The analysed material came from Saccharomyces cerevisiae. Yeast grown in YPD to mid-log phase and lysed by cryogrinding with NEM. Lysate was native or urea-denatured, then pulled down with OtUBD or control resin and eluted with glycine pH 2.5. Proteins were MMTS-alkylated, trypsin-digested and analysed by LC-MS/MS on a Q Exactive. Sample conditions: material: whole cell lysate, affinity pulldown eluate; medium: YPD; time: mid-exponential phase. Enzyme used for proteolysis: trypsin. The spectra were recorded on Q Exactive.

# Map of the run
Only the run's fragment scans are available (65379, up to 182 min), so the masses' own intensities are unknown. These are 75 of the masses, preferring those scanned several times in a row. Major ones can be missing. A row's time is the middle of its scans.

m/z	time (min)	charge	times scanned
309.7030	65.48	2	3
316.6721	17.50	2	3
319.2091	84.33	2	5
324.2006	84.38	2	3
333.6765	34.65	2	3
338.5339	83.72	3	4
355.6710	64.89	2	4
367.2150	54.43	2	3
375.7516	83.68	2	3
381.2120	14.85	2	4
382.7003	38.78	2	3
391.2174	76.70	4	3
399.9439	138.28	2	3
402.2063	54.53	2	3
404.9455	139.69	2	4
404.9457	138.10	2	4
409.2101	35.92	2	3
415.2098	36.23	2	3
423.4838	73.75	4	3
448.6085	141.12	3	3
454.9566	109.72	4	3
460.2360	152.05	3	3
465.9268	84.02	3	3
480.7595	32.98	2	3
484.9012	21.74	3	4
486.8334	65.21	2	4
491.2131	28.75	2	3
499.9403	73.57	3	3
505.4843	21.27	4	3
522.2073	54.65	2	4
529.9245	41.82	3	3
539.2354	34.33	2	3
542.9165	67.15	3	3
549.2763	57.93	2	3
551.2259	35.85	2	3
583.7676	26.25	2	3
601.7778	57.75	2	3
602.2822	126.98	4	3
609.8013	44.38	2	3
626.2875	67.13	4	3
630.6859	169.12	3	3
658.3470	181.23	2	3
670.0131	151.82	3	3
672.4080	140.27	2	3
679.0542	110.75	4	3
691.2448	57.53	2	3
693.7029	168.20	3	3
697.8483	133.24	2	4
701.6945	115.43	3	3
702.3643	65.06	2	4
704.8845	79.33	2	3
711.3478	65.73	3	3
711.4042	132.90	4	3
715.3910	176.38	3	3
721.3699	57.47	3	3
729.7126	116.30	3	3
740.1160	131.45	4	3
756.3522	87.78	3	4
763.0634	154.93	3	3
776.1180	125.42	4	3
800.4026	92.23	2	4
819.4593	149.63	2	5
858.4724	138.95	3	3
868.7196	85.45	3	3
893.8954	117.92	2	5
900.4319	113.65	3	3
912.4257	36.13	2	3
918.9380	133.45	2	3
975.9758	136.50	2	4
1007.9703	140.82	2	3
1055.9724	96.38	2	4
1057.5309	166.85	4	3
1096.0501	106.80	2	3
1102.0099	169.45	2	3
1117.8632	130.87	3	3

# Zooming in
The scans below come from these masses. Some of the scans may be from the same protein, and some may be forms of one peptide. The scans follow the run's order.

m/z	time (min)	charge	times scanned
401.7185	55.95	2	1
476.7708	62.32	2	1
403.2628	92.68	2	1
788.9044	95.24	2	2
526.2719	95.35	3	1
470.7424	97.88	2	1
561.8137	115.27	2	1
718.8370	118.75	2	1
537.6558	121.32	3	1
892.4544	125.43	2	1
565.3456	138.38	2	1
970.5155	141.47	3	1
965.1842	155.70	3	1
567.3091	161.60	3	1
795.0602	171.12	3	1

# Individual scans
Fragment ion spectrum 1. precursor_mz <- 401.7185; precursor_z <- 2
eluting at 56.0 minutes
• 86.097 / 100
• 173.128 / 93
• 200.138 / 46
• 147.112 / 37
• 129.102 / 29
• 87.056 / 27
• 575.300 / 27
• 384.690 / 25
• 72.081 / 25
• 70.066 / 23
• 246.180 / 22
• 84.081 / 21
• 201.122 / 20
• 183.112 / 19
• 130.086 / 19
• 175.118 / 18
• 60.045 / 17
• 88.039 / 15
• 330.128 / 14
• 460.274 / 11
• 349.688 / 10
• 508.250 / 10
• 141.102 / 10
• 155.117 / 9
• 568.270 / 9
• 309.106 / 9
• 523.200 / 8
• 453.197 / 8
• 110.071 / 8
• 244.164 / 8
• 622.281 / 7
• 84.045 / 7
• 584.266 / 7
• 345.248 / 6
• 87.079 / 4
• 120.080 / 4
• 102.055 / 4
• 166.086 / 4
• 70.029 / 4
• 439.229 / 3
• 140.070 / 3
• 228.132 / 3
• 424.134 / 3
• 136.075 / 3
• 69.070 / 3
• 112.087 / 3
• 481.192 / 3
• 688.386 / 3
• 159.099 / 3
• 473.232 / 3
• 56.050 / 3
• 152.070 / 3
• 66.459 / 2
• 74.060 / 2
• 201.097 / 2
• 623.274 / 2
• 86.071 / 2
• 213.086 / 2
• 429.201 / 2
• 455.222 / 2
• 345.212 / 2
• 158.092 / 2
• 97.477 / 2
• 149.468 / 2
Interpreted peaks:
  147.112 y1
  246.180 y2
  345.248 y3
  460.274 y4
  575.300 y5
  688.386 y6
  228.132 b2
  129.102 y1-18
  130.086 y1-17
  87.056 a1
  200.138 a2
  330.128 internal DDV
  72.081 imm. V
  84.081 imm. K-17
  86.097 imm. L/I
  88.039 imm. D
Interpretation: NLDDVVK, probability 0.99
Protein: Exportin-1 (CRM1, P30822)

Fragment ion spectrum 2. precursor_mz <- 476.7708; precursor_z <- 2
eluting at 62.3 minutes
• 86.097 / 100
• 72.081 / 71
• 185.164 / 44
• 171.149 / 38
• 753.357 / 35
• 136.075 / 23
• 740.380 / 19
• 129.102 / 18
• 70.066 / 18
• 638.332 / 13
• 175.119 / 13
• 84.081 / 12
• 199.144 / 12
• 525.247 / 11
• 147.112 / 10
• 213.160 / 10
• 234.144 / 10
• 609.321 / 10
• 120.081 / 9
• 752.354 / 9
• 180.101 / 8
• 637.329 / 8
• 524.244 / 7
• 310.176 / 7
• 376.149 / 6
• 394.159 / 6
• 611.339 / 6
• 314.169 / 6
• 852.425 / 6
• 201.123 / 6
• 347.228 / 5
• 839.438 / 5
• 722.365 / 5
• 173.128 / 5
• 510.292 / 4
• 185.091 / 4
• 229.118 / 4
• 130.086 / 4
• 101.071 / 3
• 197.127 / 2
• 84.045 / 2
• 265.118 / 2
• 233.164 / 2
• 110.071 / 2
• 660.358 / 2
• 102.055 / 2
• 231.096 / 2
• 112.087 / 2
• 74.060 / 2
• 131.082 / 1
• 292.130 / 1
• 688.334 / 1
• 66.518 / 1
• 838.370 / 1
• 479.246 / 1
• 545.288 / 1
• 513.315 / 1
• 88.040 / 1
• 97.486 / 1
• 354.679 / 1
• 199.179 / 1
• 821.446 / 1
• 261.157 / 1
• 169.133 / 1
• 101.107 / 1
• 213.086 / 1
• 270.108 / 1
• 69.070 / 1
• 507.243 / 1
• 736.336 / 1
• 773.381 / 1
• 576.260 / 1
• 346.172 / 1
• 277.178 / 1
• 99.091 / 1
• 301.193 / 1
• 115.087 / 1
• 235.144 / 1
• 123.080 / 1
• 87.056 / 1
Interpreted peaks:
  147.112 y1
  234.144 y2
  347.228 y3
  510.292 y4
  611.339 y5
  740.380 y6
  213.160 b2
  129.102 y1-18
  130.086 y1-17
  722.365 y6-18
  821.446 y7-18
  185.164 a2
  173.128 internal IS-28
  201.123 internal IS
  213.086 internal ET-18
  229.118 internal VE
  231.096 internal ET
  265.118 internal TY
  376.149 internal ETY-18
  394.159 internal ETY
  507.243 internal ETYI
  72.081 imm. V
  74.060 imm. T
  84.045 imm. E-18
  84.081 imm. K-17
  86.097 imm. L/I
  101.107 imm. K
  102.055 imm. E
  136.075 imm. Y
Interpretation: LVETYISK, probability 0.99
Protein: Exportin-1 (CRM1, P30822)

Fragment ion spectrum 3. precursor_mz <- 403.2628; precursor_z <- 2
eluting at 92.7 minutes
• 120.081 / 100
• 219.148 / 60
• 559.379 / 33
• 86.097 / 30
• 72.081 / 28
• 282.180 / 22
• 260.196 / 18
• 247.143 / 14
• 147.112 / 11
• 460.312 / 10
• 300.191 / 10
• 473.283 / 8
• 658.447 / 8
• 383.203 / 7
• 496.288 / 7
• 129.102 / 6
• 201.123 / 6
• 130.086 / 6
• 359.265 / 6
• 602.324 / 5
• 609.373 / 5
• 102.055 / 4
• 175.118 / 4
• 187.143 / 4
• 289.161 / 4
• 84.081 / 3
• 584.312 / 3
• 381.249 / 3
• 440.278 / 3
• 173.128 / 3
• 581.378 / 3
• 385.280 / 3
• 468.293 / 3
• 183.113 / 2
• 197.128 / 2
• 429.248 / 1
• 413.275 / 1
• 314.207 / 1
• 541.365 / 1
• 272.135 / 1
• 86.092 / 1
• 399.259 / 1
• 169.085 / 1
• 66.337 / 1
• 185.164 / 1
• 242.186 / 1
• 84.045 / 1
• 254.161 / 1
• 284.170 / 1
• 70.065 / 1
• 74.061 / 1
Interpreted peaks:
  147.112 y1
  260.196 y2
  359.265 y3
  460.312 y4
  559.379 y5
  658.447 y6
  247.143 b2
  129.102 y1-18
  130.086 y1-17
  242.186 y2-18
  541.365 y5-18
  429.248 b4-18
  219.148 a2
  173.128 internal VT-28
  183.113 internal VT-18
  201.123 internal VT
  282.180 internal VVT-18
  300.191 internal VVT
  314.207 internal TVI
  399.259 internal VVTV
  413.275 internal VTVI
  72.081 imm. V
  74.061 imm. T
  84.081 imm. K-17
  86.097 imm. L/I
  120.081 imm. F
Interpretation: FVVTVIK, probability 0.99
Protein: Exportin-1 (CRM1, P30822)

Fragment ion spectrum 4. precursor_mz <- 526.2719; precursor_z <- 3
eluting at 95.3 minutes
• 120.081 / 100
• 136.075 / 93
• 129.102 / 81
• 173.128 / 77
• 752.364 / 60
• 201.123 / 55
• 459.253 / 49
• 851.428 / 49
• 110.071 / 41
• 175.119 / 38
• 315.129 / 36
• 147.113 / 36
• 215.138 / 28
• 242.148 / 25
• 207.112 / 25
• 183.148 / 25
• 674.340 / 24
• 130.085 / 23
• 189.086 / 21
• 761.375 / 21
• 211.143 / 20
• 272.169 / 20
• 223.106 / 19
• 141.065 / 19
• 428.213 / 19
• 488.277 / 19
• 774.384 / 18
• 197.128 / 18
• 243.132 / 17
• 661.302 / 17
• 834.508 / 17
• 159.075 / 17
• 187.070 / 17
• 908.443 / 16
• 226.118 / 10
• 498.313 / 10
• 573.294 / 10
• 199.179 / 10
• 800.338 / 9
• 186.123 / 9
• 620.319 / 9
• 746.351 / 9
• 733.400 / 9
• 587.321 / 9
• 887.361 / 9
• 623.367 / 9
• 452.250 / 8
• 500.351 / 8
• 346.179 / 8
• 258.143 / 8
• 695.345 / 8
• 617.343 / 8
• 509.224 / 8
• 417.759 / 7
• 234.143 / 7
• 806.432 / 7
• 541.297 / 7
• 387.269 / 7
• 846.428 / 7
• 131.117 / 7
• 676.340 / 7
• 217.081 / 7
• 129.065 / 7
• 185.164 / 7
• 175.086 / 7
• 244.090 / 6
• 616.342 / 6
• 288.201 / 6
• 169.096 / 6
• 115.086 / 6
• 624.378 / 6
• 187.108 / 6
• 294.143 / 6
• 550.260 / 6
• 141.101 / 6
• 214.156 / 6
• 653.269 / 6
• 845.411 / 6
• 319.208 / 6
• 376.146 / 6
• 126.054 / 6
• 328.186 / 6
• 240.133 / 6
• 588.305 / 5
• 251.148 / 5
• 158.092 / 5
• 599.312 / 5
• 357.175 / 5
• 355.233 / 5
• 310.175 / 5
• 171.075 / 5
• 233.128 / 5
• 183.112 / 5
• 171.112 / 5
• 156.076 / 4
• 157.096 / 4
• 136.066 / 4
Interpreted peaks:
  147.113 y1
  234.143 y2
  459.253 y4
  573.294 y5
  674.340 y6
  761.375 y7
  908.443 y8
  187.070 b2
  315.129 b3
  428.213 b4
  541.297 b5
  129.102 y1-18
  130.085 y1-17
  159.075 a2
  355.233 internal QIL
  357.175 internal DQI
  120.081 imm. F
Interpretation: ADQILQFSTNPQSK, probability 0.99
Protein: Exportin-1 (CRM1, P30822)
Further peaks fit a co-eluting peptide: SGLHHVDVLQAIER, charge 3, m/z 525.29; its peaks: y1 175.119, b3 258.143, y4 488.277, y5 616.342, b7 746.351

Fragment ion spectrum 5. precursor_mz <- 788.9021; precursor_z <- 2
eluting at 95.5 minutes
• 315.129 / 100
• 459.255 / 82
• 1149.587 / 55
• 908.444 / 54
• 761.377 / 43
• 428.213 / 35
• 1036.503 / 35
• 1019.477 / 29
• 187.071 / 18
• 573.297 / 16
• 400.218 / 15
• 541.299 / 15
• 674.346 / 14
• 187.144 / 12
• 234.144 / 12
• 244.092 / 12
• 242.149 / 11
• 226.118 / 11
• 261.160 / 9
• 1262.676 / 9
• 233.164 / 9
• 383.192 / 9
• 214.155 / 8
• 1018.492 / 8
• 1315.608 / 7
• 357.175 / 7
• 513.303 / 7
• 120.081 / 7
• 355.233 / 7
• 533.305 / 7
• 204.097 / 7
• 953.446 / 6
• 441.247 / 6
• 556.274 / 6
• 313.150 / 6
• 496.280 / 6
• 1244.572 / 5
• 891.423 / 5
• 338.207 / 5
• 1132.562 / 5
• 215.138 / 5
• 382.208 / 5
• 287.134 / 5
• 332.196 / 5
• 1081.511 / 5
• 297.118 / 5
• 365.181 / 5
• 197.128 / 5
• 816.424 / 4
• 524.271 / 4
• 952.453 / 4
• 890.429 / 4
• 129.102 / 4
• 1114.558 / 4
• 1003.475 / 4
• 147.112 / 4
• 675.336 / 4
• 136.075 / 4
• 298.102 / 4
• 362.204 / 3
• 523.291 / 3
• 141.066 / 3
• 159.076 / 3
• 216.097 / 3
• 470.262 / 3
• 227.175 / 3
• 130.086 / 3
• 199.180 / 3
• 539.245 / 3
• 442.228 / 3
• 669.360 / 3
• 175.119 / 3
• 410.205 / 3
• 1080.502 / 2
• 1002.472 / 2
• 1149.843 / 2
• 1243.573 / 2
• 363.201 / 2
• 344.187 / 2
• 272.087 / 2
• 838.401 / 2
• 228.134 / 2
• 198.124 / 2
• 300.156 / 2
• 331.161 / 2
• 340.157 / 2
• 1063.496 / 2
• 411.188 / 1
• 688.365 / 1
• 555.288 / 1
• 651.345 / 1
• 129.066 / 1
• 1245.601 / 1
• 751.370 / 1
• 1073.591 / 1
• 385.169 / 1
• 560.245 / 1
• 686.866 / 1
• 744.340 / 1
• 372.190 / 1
Same neutral mass as scan 4, in a different charge state and at about the same time. Recurring here: scan 4's b5, y1, y2, y4, y5, y6, y7 and y8.
Interpreted peaks:
  147.112 y1
  234.144 y2
  362.204 y3
  459.255 y4
  573.297 y5
  674.346 y6
  761.377 y7
  908.444 y8
  1036.503 y9
  1149.587 y10
  1262.676 y11
  187.071 b2
  315.129 b3
  428.213 b4
  541.299 b5
  669.360 b6
  816.424 b7
  129.102 y1-18
  130.086 y1-17
  441.247 y4-18
  442.228 y4-17
  555.288 y5-18
  556.274 y5-17
  372.190 y7-18^2
  890.429 y8-18
  891.423 y8-17
  1018.492 y9-18
  1019.477 y9-17
  1132.562 y10-17
  686.866 y12-18^2
  297.118 b3-18
  298.102 b3-17
  410.205 b4-18
  411.188 b4-17
  523.291 b5-18
  524.271 b5-17
  651.345 b6-18
  159.076 a2
  287.134 a3
  400.218 a4
  513.303 a5
  198.124 internal PQ-28
  199.180 internal IL-28
  214.155 internal QI-28
  216.097 internal TN
  226.118 internal PQ
  227.175 internal IL
  242.149 internal QI
  244.092 internal DQ
  313.150 internal TNP
  355.233 internal QIL
  357.175 internal DQI
  470.262 internal DQIL
  120.081 imm. F
Interpretation: ADQILQFSTNPQSK, probability 0.99
Protein: Exportin-1 (CRM1, P30822)

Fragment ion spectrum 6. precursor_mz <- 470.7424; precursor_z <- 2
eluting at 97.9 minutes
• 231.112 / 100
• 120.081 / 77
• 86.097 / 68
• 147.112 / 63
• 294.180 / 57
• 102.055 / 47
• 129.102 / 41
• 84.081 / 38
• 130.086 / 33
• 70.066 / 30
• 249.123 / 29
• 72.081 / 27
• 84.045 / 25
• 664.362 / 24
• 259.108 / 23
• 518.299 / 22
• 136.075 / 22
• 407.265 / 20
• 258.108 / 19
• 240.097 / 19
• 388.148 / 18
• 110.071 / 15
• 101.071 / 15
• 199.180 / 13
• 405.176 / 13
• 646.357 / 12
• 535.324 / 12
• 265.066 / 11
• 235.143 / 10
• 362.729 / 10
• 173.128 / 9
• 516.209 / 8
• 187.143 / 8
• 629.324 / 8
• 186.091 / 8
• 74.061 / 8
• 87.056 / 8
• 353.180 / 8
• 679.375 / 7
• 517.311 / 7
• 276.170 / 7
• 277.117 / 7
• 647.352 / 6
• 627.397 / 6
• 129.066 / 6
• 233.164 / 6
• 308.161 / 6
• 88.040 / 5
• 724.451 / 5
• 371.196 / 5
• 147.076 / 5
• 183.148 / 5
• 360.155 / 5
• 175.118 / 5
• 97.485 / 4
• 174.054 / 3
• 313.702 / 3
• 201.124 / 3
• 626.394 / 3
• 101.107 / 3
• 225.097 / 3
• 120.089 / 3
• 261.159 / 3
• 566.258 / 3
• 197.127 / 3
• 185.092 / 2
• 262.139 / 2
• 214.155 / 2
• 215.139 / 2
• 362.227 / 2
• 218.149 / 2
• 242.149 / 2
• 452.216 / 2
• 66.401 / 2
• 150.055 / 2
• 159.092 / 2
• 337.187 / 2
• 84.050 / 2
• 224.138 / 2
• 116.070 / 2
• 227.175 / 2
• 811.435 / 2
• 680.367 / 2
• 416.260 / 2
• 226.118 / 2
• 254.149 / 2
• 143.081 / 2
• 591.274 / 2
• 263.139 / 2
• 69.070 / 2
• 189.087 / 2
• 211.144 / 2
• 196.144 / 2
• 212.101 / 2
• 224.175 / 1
Interpreted peaks:
  147.112 y1
  294.180 y2
  407.265 y3
  535.324 y4
  664.362 y5
  811.435 y6
  277.117 b2
  129.102 y1-18
  130.086 y1-17
  276.170 y2-18
  517.311 y4-18
  518.299 y4-17
  646.357 y5-18
  259.108 b2-18
  388.148 b3-18
  516.209 b4-18
  102.055 a1
  249.123 a2
  214.155 internal QI-28
  233.164 internal IF-28
  240.097 internal EQ-18
  242.149 internal QI
  258.108 internal EQ
  261.159 internal IF
  405.176 internal FEQ
  84.045 imm. E-18
  84.081 imm. K-17
  86.097 imm. L/I
  101.071 imm. Q
  101.107 imm. K
  120.081 imm. F
Interpretation: EFEQIFK, probability 0.99
Protein: Exportin-1 (CRM1, P30822)

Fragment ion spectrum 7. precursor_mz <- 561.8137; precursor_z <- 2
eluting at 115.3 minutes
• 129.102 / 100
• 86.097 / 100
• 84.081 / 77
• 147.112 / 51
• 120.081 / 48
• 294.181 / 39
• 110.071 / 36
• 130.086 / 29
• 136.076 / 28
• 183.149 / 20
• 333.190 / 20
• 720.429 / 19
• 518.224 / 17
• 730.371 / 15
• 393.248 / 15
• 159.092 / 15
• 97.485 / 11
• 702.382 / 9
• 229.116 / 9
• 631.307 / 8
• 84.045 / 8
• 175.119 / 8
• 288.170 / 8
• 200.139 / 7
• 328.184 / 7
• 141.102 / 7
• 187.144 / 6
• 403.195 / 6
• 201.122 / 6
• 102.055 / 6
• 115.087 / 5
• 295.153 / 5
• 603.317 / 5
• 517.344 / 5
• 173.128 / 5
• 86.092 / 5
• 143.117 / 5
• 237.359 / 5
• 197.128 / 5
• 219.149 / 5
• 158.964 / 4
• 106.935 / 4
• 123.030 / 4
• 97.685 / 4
Interpreted peaks:
  147.112 y1
  294.181 y2
  393.248 y3
  720.429 y6
  403.195 b3
  518.224 b4
  631.307 b5
  730.371 b6
  129.102 y1-18
  130.086 y1-17
  84.045 a1
  702.382 a6
  201.122 internal DL-28
  229.116 internal DL
  328.184 internal DLV
  84.081 imm. K-17
  86.097 imm. L/I
  120.081 imm. F
  136.076 imm. Y
Interpretation: [-17.0265]-QYKDLVVFK, probability 0.99
Protein: Exportin-1 (CRM1, P30822)

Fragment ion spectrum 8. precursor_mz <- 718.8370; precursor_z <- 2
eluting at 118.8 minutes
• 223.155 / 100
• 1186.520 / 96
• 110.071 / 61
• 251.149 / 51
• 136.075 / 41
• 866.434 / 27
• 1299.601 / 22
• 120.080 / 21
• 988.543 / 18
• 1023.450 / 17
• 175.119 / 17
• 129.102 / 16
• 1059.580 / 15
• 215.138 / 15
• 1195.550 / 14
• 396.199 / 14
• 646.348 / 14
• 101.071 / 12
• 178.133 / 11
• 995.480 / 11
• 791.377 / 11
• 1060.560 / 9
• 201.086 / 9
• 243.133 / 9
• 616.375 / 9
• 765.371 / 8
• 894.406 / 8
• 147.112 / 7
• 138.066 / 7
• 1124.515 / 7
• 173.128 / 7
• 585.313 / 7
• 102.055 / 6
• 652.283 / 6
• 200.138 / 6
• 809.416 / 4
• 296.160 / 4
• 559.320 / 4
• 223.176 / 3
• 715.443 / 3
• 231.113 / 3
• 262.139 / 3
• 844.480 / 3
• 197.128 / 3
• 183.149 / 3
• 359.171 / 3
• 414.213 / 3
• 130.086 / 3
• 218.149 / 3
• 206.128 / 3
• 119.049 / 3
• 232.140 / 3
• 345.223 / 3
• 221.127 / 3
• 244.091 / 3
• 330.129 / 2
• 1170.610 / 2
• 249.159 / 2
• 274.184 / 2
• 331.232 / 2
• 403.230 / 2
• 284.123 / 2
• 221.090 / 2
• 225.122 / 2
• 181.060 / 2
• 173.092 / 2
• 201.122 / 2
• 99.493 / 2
Interpreted peaks:
  175.119 y1
  652.283 y5
  765.371 y6
  894.406 y7
  1023.450 y8
  1186.520 y9
  1299.601 y10
  251.149 b2
  414.213 b3
  396.199 b3-18
  223.155 a2
  215.138 internal EI-28
  225.122 internal EI-18
  243.133 internal EI
  101.071 imm. Q
  102.055 imm. E
  110.071 imm. H
  136.075 imm. Y
Interpretation: HIYEEIC[+45.9877]SQLR, probability 0.99
Protein: Exportin-1 (CRM1, P30822)

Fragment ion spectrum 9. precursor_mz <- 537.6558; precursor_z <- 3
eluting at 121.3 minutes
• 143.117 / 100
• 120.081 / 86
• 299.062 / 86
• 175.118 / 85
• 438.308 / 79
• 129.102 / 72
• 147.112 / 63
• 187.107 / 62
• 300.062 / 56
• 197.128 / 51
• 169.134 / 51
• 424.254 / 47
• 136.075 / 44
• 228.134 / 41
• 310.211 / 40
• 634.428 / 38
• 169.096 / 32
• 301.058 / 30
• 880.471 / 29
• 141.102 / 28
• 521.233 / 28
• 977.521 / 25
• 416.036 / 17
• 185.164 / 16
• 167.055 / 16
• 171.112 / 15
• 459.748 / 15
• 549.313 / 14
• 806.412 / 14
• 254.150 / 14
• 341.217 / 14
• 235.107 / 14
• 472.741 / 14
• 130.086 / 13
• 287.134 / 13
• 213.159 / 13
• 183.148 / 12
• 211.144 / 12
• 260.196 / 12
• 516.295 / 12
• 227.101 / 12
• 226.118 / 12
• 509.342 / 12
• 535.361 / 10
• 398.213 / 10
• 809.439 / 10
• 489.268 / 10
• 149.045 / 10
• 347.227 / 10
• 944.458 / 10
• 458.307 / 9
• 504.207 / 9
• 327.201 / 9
Interpreted peaks:
  147.112 y1
  347.227 y3
  809.439 y7
  880.471 y8
  977.521 y9
  489.268 y9^2
  438.308 b4
  535.361 b5
  634.428 b6
  129.102 y1-18
  130.086 y1-17
  211.144 b4-17^2
  226.118 internal PAG
  310.211 internal PVI
  136.075 imm. Y
Interpretation: KPVIPVPAGYEILSK, probability 0.98
Protein: Transcription factor tau 55 kDa subunit (TFC7, Q12415)

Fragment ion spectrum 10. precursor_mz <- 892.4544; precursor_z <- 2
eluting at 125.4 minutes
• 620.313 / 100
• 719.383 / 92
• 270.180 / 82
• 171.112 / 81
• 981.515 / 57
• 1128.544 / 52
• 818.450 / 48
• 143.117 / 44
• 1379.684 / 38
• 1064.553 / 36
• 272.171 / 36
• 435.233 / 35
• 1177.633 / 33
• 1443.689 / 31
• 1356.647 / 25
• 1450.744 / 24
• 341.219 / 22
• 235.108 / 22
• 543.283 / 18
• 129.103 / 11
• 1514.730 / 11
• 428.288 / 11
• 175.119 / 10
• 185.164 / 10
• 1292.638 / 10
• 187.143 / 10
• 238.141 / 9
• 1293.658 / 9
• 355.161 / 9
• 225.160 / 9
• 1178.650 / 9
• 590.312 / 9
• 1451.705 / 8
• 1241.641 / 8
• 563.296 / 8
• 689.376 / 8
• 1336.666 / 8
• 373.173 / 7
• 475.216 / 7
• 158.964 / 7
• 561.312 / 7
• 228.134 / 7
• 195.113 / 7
Interpreted peaks:
  175.119 y1
  272.171 y2
  435.233 y3
  563.296 y4
  620.313 y5
  719.383 y6
  818.450 y7
  981.515 y8
  1128.544 y9
  1241.641 y10
  1356.647 y11
  1443.689 y12
  1514.730 y13
  171.112 b2
  270.180 b3
  341.219 b4
  543.283 b6
  1064.553 y9-64
  1177.633 y10-64
  1379.684 y12-64
  143.117 a2
  373.173 internal VASD
Interpretation: AVVASDIM[+15.9949]YVVGQYPR, probability 0.99
Protein: Exportin-1 (CRM1, P30822)

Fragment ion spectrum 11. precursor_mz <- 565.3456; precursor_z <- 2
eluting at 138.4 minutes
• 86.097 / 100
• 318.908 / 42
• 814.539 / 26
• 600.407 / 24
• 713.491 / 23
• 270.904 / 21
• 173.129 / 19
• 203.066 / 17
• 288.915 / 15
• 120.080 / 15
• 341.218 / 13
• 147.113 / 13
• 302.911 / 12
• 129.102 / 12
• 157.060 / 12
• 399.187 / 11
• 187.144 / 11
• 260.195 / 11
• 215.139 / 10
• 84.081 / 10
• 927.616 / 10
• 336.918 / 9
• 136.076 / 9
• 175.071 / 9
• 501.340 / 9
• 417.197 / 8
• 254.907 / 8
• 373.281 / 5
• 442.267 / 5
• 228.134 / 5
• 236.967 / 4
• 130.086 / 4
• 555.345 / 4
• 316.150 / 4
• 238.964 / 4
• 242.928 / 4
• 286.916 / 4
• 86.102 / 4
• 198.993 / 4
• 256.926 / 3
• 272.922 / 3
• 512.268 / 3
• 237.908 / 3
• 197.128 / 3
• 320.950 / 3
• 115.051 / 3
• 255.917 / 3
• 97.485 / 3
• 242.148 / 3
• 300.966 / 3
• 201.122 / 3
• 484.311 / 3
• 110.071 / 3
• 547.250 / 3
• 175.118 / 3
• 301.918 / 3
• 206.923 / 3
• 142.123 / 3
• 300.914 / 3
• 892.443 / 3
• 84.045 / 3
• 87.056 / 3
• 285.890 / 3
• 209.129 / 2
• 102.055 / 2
Interpreted peaks:
  147.113 y1
  260.195 y2
  373.281 y3
  501.340 y4
  600.407 y5
  713.491 y6
  814.539 y7
  927.616 y8
  203.066 b2
  316.150 b3
  417.197 b4
  129.102 y1-18
  130.086 y1-17
  484.311 y4-17
  399.187 b4-18
  512.268 b5-18
  175.071 a2
  187.144 internal LT-28
  197.128 internal LT-18
  215.139 internal LT
  228.134 internal VQ
  242.148 internal QI
  341.218 internal LVQ
  442.267 internal TLVQ
  84.045 imm. Q-17
  84.081 imm. K-17
  86.097 imm. L/I
Interpretation: SDLTLVQILK, probability 0.99
Protein: Exportin-1 (CRM1, P30822)

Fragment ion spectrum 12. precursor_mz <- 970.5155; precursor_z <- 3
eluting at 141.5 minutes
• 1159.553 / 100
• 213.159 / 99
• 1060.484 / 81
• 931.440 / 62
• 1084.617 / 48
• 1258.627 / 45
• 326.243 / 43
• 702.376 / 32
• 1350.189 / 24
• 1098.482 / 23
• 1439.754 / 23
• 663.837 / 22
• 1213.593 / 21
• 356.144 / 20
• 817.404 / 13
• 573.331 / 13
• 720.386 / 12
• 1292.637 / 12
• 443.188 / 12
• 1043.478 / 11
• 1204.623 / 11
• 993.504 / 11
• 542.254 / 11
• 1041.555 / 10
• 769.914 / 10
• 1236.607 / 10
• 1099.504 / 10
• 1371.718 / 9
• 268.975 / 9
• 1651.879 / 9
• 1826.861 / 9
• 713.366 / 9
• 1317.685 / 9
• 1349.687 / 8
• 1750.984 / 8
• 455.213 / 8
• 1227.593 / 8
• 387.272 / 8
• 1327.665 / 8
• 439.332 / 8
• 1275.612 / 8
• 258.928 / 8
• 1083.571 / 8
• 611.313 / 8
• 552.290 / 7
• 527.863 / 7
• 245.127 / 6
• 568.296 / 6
Interpreted peaks:
  387.272 y3
  573.331 y5
  702.376 y6
  817.404 y7
  931.440 y8
  1060.484 y9
  1159.553 y10
  1258.627 y11
  1371.718 y12
  1292.637 y22^2
  213.159 b2
  326.243 b3
  439.332 b4
  1084.617 b9
  1439.754 b12
  720.386 b12^2
  769.914 b13^2
  1651.879 b14
  1750.984 b15
  1043.478 y9-17
  1227.593 y21-17^2
  356.144 internal PEE
  455.213 internal PEEV
  568.296 internal PEEVL
Interpretation: LVIIENM[+15.9949]VRPEEVLVVENDEGEIVR, probability 0.99
Protein: Exportin-1 (CRM1, P30822)

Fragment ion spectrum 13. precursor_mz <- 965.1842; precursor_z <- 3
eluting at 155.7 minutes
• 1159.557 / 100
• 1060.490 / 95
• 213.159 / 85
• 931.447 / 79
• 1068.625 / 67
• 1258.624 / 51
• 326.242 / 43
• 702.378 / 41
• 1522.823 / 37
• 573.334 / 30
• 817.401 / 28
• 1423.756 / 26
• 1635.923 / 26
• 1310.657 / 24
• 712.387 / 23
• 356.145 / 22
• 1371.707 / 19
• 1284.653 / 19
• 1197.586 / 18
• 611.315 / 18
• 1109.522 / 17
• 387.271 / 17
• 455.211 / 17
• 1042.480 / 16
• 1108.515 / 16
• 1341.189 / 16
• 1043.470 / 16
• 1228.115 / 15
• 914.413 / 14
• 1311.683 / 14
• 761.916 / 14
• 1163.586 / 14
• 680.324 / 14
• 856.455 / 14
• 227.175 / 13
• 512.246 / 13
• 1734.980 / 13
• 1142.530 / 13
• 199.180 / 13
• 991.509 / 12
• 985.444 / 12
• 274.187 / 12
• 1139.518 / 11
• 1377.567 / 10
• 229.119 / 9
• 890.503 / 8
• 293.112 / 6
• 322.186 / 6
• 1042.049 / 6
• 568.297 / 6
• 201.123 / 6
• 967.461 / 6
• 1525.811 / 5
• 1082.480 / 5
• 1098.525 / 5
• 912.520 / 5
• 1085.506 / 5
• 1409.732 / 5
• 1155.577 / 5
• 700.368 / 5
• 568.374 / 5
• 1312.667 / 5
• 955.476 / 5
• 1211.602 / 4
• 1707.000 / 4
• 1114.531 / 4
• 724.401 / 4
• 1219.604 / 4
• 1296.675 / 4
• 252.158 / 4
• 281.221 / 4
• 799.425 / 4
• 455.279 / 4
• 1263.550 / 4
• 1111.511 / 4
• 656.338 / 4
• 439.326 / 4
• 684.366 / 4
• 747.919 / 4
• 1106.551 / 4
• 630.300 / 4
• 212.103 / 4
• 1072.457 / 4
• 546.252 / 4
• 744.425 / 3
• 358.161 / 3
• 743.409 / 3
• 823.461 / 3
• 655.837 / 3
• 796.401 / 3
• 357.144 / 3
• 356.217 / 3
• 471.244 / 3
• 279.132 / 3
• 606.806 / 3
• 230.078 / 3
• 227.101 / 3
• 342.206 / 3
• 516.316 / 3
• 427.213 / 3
Against scan 12, the neutral mass is about 15.99 Da lighter. The peaks in common include that scan's y5, y6, y7, y8, y9, y10, y11 and y12. Moved by the same mass, divided by the ion's charge: scan 12's b9 to 1068.625, b12 to 1423.756, b12^2 to 712.387, b13^2 to 761.916, b15 to 1734.980.
Interpreted peaks:
  274.187 y2
  387.271 y3
  516.316 y4
  573.334 y5
  702.378 y6
  817.401 y7
  931.447 y8
  1060.490 y9
  1159.557 y10
  1258.624 y11
  1371.707 y12
  991.509 y17^2
  1163.586 y20^2
  1228.115 y21^2
  1284.653 y22^2
  1341.189 y23^2
  213.159 b2
  326.242 b3
  439.326 b4
  568.374 b5
  912.520 b8
  1068.625 b9
  1423.756 b12
  712.387 b12^2
  1522.823 b13
  761.916 b13^2
  1635.923 b14
  1734.980 b15
  684.366 y6-18
  914.413 y8-17
  1042.480 y9-18
  1043.470 y9-17
  1142.530 y10-17
  1219.604 y21-17^2
  199.180 internal II-28
  201.123 internal EV-28
  227.101 internal PE
  227.175 internal II
  229.119 internal EV
  230.078 internal ND
  356.145 internal PEE
  356.217 internal IIE
  358.161 internal EEV
  455.211 internal PEEV
  471.244 internal EEVL
  512.246 internal RPEE
  568.297 internal PEEVL
Interpretation: LVIIENMVRPEEVLVVENDEGEIVR, probability 0.99
Protein: Exportin-1 (CRM1, P30822)

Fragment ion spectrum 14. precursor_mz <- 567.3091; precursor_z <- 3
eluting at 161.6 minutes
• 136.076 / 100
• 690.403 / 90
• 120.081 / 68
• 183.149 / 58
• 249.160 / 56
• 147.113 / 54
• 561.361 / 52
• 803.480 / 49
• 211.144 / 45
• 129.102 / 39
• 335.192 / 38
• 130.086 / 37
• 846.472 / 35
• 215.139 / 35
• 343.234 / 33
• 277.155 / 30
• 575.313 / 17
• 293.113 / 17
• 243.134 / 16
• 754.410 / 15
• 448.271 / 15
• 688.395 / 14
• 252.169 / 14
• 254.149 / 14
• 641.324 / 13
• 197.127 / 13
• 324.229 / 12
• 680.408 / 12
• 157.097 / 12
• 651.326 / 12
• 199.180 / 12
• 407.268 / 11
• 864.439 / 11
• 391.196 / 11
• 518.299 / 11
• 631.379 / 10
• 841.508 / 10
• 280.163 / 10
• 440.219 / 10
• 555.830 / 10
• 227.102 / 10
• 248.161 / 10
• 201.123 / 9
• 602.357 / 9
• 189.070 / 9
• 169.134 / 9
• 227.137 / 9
Interpreted peaks:
  147.113 y1
  248.161 y2
  335.192 y3
  448.271 y4
  561.361 y5
  690.403 y6
  803.480 y7
  277.155 b2
  440.219 b3
  129.102 y1-18
  130.086 y1-17
  249.160 a2
  201.123 internal LS
  215.139 internal LE-28
  243.134 internal LE
  293.113 internal YE
  136.076 imm. Y
Interpretation: YIYETNILELLSTK, probability 0.99
Protein: Exportin-1 (CRM1, P30822)

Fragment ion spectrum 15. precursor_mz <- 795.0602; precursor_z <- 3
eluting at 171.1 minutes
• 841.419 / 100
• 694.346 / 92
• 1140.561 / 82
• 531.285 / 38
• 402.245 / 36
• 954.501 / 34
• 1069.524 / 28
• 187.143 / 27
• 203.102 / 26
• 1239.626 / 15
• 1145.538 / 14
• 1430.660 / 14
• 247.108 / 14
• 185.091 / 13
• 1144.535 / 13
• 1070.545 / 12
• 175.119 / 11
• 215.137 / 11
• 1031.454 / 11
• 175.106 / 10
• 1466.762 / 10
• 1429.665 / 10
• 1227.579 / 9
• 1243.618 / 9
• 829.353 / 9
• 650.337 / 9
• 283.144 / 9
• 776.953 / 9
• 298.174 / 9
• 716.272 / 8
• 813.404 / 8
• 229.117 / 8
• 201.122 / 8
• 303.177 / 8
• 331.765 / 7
Interpreted peaks:
  175.119 y1
  303.177 y2
  402.245 y3
  531.285 y4
  694.346 y5
  841.419 y6
  954.501 y7
  1069.524 y8
  1140.561 y9
  1239.626 y10
  1466.762 y12
  203.102 b2
  1031.454 b8
  1144.535 b9
  1243.618 b10
  1429.665 b12
  185.091 b2-18
  298.174 b3-18
  175.106 a2
  187.143 internal TL-28
  201.122 internal LD-28
  215.137 internal TL
  229.117 internal LD
  1145.538 b9 iso1
  1430.660 b12 iso1
Interpretation: TTLDYWHNLVADLFYEVQR, probability 0.99
Protein: Exportin-1 (CRM1, P30822)

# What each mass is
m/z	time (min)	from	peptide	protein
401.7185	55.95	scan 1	NLDDVVK	CRM1
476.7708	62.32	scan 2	LVETYISK	CRM1
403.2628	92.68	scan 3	FVVTVIK	CRM1
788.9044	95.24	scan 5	ADQILQFSTNPQSK	CRM1
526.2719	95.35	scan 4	ADQILQFSTNPQSK	CRM1
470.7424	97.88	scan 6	EFEQIFK	CRM1
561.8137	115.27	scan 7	[-17.0265]-QYKDLVVFK	CRM1
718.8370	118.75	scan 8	HIYEEIC[+45.9877]SQLR	CRM1
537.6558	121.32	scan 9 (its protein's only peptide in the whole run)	KPVIPVPAGYEILSK	TFC7 (rests on one peptide)
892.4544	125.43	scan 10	AVVASDIM[+15.9949]YVVGQYPR	CRM1
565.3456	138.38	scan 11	SDLTLVQILK	CRM1
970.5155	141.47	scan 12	LVIIENM[+15.9949]VRPEEVLVVENDEGEIVR	CRM1
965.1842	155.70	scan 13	LVIIENMVRPEEVLVVENDEGEIVR	CRM1
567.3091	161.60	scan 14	YIYETNILELLSTK	CRM1
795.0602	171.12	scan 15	TTLDYWHNLVADLFYEVQR	CRM1

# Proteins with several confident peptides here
- Scans 1, 2, 3, 4, 5, 6, 7, 8, 10, 11, 12, 13, 14 and 15: 12 peptides of Exportin-1 (CRM1, P30822). These scans cover residues 51-64, 118-127, 189-195, 228-241, 361-379, 418-453, 527-533, 549-564, 769-776, 779-785 and 1021-1029 of its 1084 residues.